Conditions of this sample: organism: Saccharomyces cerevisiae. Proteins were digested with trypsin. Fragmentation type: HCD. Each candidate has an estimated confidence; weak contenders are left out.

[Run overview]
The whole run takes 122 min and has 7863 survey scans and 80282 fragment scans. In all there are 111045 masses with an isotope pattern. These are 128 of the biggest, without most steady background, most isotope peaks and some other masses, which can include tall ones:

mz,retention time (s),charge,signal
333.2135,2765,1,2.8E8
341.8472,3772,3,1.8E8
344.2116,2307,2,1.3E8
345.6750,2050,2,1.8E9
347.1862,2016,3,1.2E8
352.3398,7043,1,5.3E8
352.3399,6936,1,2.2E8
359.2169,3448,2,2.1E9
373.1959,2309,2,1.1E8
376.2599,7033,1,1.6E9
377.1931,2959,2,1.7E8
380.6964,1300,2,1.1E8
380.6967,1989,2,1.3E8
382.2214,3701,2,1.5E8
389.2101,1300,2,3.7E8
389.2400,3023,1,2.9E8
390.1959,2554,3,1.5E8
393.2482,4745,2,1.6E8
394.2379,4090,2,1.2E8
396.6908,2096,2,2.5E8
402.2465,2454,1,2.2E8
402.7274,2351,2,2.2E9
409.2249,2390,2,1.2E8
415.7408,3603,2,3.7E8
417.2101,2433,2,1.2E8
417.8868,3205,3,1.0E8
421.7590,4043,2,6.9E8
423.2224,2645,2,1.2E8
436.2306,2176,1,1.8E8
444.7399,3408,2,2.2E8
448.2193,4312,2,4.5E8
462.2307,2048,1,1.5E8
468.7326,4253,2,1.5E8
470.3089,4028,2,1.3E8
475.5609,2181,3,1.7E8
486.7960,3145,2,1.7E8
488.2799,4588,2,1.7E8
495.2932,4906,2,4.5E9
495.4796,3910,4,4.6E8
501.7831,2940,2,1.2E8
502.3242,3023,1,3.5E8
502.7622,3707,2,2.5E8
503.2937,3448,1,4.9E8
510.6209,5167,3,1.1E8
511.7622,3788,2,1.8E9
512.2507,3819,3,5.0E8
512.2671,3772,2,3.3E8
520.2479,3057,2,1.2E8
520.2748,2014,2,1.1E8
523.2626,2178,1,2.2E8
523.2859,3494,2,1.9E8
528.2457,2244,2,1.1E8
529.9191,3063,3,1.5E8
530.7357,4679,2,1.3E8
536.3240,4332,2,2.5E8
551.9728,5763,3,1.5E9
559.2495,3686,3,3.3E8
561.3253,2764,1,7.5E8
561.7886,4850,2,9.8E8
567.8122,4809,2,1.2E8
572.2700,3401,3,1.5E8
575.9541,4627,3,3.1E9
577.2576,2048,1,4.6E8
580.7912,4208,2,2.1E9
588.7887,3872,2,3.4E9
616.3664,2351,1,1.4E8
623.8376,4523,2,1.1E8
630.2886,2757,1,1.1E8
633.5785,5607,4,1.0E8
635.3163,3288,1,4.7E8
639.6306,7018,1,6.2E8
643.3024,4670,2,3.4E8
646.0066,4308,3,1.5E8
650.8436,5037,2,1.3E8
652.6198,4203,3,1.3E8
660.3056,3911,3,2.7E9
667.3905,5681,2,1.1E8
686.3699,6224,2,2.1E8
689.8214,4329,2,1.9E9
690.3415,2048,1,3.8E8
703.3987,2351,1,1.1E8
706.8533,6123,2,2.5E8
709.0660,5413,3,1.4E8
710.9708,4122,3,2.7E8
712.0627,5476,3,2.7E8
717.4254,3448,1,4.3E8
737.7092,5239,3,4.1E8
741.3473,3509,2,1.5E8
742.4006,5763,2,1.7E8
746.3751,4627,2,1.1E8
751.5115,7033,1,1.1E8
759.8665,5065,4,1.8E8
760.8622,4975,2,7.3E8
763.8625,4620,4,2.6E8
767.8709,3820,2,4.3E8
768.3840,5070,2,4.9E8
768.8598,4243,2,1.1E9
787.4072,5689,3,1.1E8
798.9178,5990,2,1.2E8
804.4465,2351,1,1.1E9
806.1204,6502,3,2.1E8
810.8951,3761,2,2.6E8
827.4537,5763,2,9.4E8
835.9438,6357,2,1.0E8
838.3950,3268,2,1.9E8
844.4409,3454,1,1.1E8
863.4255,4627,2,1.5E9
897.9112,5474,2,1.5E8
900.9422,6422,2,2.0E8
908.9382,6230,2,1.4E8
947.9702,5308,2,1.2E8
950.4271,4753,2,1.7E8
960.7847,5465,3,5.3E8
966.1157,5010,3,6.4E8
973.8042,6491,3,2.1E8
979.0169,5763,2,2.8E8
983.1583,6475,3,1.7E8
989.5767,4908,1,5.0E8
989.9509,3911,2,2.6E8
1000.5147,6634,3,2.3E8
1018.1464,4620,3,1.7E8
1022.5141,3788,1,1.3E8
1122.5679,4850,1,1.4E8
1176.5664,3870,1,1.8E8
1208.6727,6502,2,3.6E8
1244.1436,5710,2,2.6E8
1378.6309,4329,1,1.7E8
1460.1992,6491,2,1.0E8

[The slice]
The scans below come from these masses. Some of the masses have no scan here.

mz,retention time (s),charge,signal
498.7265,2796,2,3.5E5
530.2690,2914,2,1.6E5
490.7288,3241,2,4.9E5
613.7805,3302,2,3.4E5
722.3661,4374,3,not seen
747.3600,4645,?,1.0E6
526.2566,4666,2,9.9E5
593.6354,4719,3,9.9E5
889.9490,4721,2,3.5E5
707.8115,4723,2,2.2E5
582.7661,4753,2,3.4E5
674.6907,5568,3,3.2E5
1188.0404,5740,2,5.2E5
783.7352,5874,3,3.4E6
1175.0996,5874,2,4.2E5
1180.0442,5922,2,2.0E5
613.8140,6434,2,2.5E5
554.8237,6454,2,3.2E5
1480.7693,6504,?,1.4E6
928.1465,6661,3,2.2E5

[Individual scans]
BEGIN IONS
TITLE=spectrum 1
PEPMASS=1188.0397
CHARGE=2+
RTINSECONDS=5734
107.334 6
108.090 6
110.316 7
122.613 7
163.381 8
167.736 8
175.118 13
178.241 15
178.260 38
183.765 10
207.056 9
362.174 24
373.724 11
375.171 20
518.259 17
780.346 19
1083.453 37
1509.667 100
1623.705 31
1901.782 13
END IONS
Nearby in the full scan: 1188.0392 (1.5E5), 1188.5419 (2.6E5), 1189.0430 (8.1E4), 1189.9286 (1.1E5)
Ions assigned: [(1509.67, "y13"), (1083.45, "y9"), (1623.71, "y14"), (362.17, "b3"), (375.17, "int(M[Oxidation]IN)"), (780.35, "y6"), (518.26, "y4"), (175.12, "y1")]
Likeliest peptide: TIM[Oxidation]INYNPETVSTDFDEVDR
ID confidence: 90%

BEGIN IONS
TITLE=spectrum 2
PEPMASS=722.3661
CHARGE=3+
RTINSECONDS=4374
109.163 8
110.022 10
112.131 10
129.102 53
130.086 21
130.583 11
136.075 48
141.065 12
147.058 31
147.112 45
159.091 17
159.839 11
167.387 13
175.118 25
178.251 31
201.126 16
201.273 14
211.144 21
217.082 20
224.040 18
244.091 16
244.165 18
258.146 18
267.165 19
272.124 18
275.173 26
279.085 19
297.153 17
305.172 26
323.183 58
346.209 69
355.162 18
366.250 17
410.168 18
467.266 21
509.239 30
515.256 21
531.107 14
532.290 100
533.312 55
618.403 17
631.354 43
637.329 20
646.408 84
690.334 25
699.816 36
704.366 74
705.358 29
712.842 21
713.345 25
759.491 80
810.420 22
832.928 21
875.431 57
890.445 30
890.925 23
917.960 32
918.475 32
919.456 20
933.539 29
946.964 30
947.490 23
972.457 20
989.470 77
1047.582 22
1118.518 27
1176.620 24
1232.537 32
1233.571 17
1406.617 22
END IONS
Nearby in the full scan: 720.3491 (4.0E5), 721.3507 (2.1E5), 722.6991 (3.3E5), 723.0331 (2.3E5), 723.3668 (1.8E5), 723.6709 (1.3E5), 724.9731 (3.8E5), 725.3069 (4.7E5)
Ions assigned: [(532.29, "y4"), (646.41, "b6"), (759.49, "b7"), (989.47, "y8"), (346.21, "y3"), (323.18, "b3"), (875.43, "y7"), (533.31, "b5"), (129.10, "y1-H2O"), (147.11, "y1"), (631.35, "y5"), (933.54, "b8"), (1118.52, "y9"), (275.17, "y2"), (305.17, "b3-H2O"), (1176.62, "b10"), (1406.62, "y11"), (1047.58, "b9"), (467.27, "b8++"), (130.09, "y1-NH3"), (515.26, "y4-NH3"), (211.14, "int(PI)"), (637.33, "b11-NH3++"), (972.46, "y8-NH3"), (267.17, "b5++"), (258.15, "y2-NH3"), (159.09, "W immonium")]
Likeliest peptide: KGHPIIIC[+71.0371]NENDEVWAQK
ID confidence: 90%

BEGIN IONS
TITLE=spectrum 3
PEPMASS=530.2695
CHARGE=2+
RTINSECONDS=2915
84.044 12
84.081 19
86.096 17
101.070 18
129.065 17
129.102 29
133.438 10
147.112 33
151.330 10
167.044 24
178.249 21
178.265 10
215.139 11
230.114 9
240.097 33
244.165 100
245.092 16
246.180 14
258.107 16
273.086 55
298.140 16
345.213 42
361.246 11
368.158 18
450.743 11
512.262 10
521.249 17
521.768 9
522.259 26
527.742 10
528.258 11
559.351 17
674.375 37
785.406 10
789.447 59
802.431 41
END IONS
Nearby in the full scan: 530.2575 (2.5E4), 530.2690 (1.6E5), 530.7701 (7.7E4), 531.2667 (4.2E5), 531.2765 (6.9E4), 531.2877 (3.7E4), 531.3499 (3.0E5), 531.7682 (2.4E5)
Ions assigned: [(244.17, "y2"), (345.21, "y3"), (802.43, "y7"), (674.38, "y6"), (147.11, "y1"), (240.10, "b2-H2O"), (129.10, "y1-H2O"), (84.08, "K-NH3 immonium"), (368.16, "b3-H2O"), (101.07, "Q immonium"), (86.10, "L/I immonium"), (559.35, "y5"), (258.11, "b2"), (84.04, "E-H2O immonium"), (215.14, "int(TL)"), (785.41, "y7-NH3"), (230.11, "a2")]
Likeliest peptide: EQQDTLTPK
ID confidence: 99%

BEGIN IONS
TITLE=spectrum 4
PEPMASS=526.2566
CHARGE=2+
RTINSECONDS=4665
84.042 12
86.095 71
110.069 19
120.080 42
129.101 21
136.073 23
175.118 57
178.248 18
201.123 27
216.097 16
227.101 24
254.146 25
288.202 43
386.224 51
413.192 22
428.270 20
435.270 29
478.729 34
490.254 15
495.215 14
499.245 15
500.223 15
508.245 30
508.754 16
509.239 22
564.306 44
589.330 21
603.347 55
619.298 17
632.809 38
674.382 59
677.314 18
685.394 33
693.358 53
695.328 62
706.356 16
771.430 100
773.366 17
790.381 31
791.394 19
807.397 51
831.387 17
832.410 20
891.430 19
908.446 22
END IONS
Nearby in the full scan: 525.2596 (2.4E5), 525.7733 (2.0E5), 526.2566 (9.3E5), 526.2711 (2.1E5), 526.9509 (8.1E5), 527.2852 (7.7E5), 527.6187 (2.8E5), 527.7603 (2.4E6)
Ions assigned: [(86.10, "L/I immonium"), (175.12, "y1"), (693.36, "y5"), (807.40, "y6"), (564.31, "y4"), (288.20, "y2"), (120.08, "F immonium"), (435.27, "y3"), (227.10, "b2-H2O"), (908.45, "y7")]
Likeliest peptide: [Acetyl]-TTNEEFIR
ID confidence: 99%

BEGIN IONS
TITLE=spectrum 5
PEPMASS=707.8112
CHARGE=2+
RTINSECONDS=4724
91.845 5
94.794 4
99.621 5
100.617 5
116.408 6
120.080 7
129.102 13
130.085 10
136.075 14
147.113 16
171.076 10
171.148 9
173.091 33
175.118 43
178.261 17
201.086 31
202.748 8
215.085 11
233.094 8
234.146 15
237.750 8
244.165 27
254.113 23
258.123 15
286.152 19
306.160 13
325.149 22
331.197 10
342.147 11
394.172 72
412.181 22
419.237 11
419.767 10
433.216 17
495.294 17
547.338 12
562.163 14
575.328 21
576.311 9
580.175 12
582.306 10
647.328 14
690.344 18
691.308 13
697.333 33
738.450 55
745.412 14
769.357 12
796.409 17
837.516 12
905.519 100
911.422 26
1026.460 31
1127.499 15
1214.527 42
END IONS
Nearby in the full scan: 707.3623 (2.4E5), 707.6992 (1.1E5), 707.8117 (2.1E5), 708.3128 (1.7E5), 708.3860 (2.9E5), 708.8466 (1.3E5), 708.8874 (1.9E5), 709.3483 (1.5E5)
Ions assigned: [(175.12, "y1"), (1214.53, "y10"), (173.09, "a2"), (697.33, "y5"), (1026.46, "y8"), (201.09, "b2"), (911.42, "y7"), (796.41, "y6"), (1127.50, "y9"), (136.08, "Y immonium"), (306.16, "y2"), (419.24, "y3"), (582.31, "y4")]
Likeliest peptide: AESTDDVDYIMR
ID confidence: 99%

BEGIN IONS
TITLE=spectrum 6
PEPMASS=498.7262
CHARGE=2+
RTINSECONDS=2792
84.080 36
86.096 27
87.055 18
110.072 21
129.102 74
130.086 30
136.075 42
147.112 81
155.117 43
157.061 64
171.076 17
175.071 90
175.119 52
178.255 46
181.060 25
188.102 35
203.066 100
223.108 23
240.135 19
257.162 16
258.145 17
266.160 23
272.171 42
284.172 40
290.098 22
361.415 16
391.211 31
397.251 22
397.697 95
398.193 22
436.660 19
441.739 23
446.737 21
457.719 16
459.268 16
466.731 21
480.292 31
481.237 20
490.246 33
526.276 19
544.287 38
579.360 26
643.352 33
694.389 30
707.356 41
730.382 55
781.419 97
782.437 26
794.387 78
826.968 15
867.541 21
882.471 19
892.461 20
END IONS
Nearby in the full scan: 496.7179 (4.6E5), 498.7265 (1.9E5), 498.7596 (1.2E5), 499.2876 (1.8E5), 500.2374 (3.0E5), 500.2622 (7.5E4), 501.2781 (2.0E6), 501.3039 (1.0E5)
Ions assigned: [(203.07, "b2"), (397.70, "y6++"), (175.07, "a2"), (147.11, "y1"), (794.39, "y6"), (129.10, "y1-H2O"), (136.08, "Y immonium"), (707.36, "y5"), (284.17, "y2"), (544.29, "y4"), (84.08, "K-NH3 immonium"), (643.35, "y5-CH4SO"), (480.29, "y4-CH4SO"), (130.09, "y1-NH3"), (86.10, "L/I immonium"), (266.16, "y2-H2O"), (290.10, "b3"), (397.25, "y3"), (110.07, "H immonium")]
Likeliest peptide: SDSYM[Oxidation]LHK
ID confidence: 99%
Further peaks fit a co-eluting peptide: NTSDLYKR/2 at m/z 498.76, with y1 175.12, y4 579.36, y5 694.39, y6 781.42, y7 882.47

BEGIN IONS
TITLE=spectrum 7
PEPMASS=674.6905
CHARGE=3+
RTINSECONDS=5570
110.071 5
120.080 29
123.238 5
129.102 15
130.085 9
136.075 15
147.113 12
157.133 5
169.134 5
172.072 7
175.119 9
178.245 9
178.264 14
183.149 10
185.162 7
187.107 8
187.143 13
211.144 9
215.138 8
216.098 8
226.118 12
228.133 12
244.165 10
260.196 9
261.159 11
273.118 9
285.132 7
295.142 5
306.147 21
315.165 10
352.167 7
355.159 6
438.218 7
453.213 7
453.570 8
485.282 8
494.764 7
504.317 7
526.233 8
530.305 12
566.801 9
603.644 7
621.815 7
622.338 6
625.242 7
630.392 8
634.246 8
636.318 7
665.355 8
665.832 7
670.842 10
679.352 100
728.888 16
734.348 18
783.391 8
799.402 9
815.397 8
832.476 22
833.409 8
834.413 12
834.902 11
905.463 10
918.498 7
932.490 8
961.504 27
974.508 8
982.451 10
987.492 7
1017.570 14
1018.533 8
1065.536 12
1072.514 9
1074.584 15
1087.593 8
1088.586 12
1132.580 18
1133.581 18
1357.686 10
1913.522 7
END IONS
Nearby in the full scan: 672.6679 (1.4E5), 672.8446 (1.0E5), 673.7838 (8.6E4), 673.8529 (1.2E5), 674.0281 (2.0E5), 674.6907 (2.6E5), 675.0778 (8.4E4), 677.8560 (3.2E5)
Ions assigned: [(679.35, "y12++"), (120.08, "F immonium"), (832.48, "y7"), (306.15, "b3"), (1133.58, "y10 iso1"), (1132.58, "y10"), (728.89, "y13++"), (1017.57, "y9"), (1357.69, "y12"), (670.84, "y12-NH3++"), (175.12, "y1"), (566.80, "y10++"), (932.49, "y16++"), (665.36, "b6"), (485.28, "y4"), (987.49, "b9-H2O"), (453.21, "b4"), (352.17, "int(GFF)"), (622.34, "y5"), (110.07, "H immonium")]
Likeliest peptide: TGFFLVPQN[Deamidated]GQPLHNPVR
ID confidence: 85%
Also possible: TGFFLVPQNGQ[Deamidated]PLHNPVR [10%]

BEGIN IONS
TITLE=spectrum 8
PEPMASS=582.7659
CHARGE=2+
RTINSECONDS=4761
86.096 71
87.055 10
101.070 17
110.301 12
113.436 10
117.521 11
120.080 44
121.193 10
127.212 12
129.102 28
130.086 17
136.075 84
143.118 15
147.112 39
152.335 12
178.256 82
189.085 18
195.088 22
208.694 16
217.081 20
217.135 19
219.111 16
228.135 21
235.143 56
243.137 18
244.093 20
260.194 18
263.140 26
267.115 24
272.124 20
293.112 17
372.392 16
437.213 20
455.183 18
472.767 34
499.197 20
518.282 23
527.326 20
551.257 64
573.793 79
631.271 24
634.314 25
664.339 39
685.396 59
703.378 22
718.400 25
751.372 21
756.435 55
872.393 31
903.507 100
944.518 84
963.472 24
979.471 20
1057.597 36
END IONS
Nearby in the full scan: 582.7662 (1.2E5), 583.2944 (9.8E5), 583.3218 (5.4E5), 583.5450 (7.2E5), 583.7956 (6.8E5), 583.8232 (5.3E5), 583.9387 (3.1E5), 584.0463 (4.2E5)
Ions assigned: none made
Likeliest peptide: no confident match

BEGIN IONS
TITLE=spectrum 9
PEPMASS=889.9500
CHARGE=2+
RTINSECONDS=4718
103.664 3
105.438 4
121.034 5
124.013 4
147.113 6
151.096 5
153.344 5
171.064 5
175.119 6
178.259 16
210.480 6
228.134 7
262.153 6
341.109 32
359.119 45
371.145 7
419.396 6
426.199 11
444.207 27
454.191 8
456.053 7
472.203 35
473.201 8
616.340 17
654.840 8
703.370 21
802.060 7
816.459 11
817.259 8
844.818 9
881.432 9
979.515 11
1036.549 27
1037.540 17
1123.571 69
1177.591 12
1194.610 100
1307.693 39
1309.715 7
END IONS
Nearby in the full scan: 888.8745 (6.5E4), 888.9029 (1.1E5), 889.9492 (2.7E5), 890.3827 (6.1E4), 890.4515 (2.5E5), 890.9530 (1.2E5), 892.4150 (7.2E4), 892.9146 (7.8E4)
Ions assigned: [(1194.61, "y11"), (1123.57, "y10"), (359.12, "b3"), (1307.69, "y12"), (472.20, "b4"), (341.11, "b3-H2O"), (1036.55, "y9"), (444.21, "a4"), (703.37, "y6"), (616.34, "y5"), (1177.59, "y11-NH3"), (979.52, "y8"), (816.46, "y7"), (881.43, "prec-NH3++"), (454.19, "b4-H2O"), (228.13, "int(NL)"), (262.15, "y2"), (175.12, "y1")]
Likeliest peptide: EDNLIASGYLSPEKSR
ID confidence: 99%

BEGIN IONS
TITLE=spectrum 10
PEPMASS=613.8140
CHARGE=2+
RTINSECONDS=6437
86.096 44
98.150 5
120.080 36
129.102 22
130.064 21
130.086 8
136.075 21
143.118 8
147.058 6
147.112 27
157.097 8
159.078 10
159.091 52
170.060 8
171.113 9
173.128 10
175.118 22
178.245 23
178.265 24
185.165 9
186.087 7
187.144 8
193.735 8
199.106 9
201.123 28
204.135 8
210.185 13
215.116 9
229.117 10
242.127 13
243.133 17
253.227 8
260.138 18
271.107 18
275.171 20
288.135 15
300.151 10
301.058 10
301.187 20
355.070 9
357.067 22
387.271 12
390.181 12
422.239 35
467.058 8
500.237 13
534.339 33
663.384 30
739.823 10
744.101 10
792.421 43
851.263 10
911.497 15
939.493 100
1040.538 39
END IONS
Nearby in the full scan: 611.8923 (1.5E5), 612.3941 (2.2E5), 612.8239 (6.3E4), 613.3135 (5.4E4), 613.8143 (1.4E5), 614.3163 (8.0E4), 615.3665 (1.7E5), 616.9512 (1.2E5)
Ions assigned: [(939.49, "y7"), (159.09, "W immonium"), (86.10, "L/I immonium"), (792.42, "y6"), (1040.54, "y8"), (120.08, "F immonium"), (534.34, "y4"), (663.38, "y5"), (175.12, "y1"), (260.14, "a2"), (288.14, "b2"), (387.27, "y3")]
Likeliest peptide: WTFEEFVLR
ID confidence: 99%

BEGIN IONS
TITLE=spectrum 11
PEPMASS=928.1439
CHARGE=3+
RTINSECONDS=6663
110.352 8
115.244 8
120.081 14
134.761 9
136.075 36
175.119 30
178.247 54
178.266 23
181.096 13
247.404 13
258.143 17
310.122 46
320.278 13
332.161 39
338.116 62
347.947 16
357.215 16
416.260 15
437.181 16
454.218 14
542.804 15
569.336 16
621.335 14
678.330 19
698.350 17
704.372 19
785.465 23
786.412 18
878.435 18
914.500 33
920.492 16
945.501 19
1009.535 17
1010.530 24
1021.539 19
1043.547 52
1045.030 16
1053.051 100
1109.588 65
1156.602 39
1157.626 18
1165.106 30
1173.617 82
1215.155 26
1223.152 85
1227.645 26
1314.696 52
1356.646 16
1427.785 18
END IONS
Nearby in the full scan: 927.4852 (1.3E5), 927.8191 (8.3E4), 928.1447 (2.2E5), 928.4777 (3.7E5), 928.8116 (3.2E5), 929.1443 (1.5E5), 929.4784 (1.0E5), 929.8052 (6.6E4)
Ions assigned: none made
Likeliest peptide: unassigned

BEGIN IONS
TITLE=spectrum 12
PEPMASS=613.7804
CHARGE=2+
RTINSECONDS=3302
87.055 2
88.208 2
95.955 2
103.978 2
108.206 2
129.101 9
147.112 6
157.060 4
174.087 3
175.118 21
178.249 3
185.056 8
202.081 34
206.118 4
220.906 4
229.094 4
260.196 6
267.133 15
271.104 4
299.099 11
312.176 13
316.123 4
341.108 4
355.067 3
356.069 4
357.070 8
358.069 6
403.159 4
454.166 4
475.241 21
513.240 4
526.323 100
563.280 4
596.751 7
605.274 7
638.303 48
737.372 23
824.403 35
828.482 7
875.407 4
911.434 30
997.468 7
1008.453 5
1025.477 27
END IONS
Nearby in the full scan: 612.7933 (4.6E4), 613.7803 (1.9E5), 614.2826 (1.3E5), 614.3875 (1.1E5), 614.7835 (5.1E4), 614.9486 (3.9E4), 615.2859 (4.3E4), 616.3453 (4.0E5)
Ions assigned: [(638.30, "y4"), (824.40, "y6"), (202.08, "b2"), (911.43, "y7"), (1025.48, "y8"), (737.37, "y5"), (475.24, "y3"), (175.12, "y1"), (312.18, "y2"), (299.10, "b3-NH3"), (185.06, "b2-NH3"), (605.27, "prec-NH3++"), (1008.45, "y8-NH3"), (403.16, "b4"), (513.24, "y8++"), (316.12, "b3"), (229.09, "int(NN)"), (174.09, "a2"), (87.06, "N immonium")]
Likeliest peptide: SNNSSVYYHR
ID confidence: 99%

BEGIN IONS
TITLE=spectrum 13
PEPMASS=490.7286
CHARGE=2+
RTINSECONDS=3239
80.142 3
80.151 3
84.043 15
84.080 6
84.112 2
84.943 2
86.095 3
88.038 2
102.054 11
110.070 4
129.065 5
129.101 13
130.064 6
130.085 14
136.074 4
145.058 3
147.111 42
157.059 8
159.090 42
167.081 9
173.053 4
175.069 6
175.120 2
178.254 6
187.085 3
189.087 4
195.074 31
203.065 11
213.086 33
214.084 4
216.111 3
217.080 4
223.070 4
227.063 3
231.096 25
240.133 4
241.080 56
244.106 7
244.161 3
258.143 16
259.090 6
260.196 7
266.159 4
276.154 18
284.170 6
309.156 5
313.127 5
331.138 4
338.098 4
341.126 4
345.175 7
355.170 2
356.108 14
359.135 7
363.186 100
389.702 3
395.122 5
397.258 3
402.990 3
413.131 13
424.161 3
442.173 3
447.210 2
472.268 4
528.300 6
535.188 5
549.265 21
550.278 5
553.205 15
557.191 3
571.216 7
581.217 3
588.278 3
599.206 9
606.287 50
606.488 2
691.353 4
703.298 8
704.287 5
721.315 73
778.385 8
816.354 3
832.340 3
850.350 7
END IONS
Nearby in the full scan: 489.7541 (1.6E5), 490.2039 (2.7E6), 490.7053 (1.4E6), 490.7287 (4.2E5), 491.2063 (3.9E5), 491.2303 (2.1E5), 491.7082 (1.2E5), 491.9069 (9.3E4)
Against scan 6, this peptide measures about 16.00 Da lighter. Shared peaks include that scan's b2, y1, y2 and y3. Moved by the same mass, divided by the ion's charge: that scan's y4 to 528.30, y5 to 691.35, y6 to 778.39, y6++ to 389.70.
Ions assigned: [(147.11, "y1"), (130.09, "y1-NH3"), (129.10, "y1-H2O"), (203.07, "b2"), (778.39, "y6"), (84.08, "K-NH3 immonium"), (284.17, "y2"), (528.30, "y4"), (175.07, "a2"), (136.07, "Y immonium"), (266.16, "y2-H2O"), (691.35, "y5"), (110.07, "H immonium"), (389.70, "y6++"), (397.26, "y3"), (86.10, "L/I immonium"), (447.21, "y7++"), (88.04, "D immonium")]
Likeliest peptide: SDSYMLHK
ID confidence: 90%

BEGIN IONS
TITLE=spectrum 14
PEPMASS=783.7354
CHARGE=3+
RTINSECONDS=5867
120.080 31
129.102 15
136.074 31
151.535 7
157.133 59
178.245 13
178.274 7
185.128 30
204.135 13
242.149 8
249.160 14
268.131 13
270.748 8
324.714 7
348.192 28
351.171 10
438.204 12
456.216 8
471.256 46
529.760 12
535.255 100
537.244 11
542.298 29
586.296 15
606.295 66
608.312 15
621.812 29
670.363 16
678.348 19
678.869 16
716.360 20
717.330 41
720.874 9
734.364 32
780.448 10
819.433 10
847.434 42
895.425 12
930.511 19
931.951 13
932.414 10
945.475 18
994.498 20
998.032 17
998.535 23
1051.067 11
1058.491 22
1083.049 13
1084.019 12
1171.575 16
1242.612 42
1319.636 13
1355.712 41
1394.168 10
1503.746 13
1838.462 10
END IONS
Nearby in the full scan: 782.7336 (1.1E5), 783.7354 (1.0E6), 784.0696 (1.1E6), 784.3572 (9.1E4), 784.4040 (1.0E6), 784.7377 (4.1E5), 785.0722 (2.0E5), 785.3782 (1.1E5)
Ions assigned: [(535.26, "y5"), (606.30, "y6"), (157.13, "a2"), (471.26, "y5-CH4SO"), (847.43, "y8"), (1242.61, "b11"), (1355.71, "b12"), (717.33, "y7-NH3"), (734.36, "y7"), (136.07, "Y immonium"), (120.08, "F immonium"), (185.13, "b2"), (621.81, "b11++"), (542.30, "y6-CH4SO"), (348.19, "b3"), (994.50, "y9"), (678.35, "b12++"), (930.51, "y9-CH4SO"), (129.10, "y1-H2O"), (268.13, "y5++"), (1083.05, "y19++"), (204.14, "y2"), (438.20, "y4"), (351.17, "y3"), (242.15, "int(LQ)"), (456.22, "b8-NH3++")]
Likeliest peptide: AIYIDQSHSLNLFLQAPSM[Oxidation]GK
ID confidence: 99%

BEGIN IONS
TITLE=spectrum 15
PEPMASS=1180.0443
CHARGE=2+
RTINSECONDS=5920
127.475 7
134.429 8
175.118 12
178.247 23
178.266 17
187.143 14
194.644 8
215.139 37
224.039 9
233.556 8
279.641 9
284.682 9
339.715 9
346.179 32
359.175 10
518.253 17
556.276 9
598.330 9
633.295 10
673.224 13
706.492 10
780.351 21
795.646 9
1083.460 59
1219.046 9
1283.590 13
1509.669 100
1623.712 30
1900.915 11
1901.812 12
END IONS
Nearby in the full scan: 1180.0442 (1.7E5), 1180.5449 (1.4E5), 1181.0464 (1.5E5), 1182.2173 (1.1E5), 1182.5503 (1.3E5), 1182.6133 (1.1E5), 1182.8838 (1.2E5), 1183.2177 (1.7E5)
Compared with scan 1, the neutral mass is about 15.99 Da lighter. Recurring here: scan 1's y1, y4, y6, y9, y13 and y14. Shifted by that mass: that scan's b3 to 346.18.
Ions assigned: [(1509.67, "y13"), (1083.46, "y9"), (215.14, "b2"), (346.18, "b3"), (1623.71, "y14"), (780.35, "y6"), (518.25, "y4"), (187.14, "a2"), (175.12, "y1"), (359.18, "int(MIN)"), (556.28, "b5-NH3")]
Likeliest peptide: TIMINYNPETVSTDFDEVDR
ID confidence: 99%

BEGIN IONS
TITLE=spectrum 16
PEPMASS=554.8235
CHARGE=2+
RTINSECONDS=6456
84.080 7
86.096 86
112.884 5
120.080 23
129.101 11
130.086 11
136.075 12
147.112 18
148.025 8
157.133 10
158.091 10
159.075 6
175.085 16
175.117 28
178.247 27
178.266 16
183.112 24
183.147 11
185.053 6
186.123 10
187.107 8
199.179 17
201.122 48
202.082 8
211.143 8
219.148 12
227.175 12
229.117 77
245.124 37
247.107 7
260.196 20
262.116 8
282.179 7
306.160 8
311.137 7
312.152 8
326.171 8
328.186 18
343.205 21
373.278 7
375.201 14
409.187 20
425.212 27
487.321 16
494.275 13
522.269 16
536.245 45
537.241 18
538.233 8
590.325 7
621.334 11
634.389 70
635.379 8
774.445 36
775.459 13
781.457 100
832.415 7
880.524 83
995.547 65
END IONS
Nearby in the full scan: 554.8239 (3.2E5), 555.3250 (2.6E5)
Ions assigned: [(781.46, "y6"), (86.10, "L/I immonium"), (880.52, "y7"), (229.12, "b2"), (634.39, "y5"), (995.55, "y8"), (201.12, "a2"), (120.08, "F immonium"), (409.19, "int(FFN)"), (260.20, "y2"), (147.11, "y1"), (328.19, "b3"), (199.18, "int(IL-CO)"), (487.32, "y4"), (522.27, "int(FFNI)"), (375.20, "int(FNI)"), (227.18, "int(IL)"), (130.09, "y1-NH3"), (129.10, "y1-H2O"), (262.12, "int(FN)"), (84.08, "K-NH3 immonium"), (832.42, "b7-NH3"), (373.28, "y3")]
Likeliest peptide: LDVFFNILK
ID confidence: 99%

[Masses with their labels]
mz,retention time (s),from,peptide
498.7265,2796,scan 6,SDSYM[Oxidation]LHK
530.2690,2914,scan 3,EQQDTLTPK
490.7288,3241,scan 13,SDSYMLHK
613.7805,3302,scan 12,SNNSSVYYHR
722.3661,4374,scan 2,KGHPIIIC[+71.0371]NENDEVWAQK
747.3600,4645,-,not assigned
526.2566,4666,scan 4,[Acetyl]-TTNEEFIR
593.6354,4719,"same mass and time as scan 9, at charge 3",EDNLIASGYLSPEKSR
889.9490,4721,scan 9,EDNLIASGYLSPEKSR
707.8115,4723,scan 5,AESTDDVDYIMR
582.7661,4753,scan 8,not assigned
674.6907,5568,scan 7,TGFFLVPQN[Deamidated]GQPLHNPVR (site uncertain)
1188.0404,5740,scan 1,TIM[Oxidation]INYNPETVSTDFDEVDR
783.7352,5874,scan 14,AIYIDQSHSLNLFLQAPSM[Oxidation]GK
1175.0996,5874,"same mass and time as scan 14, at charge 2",AIYIDQSHSLNLFLQAPSM[Oxidation]GK
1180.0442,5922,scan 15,TIMINYNPETVSTDFDEVDR
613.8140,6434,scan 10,WTFEEFVLR
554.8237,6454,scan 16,LDVFFNILK
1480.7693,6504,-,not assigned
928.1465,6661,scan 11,not assigned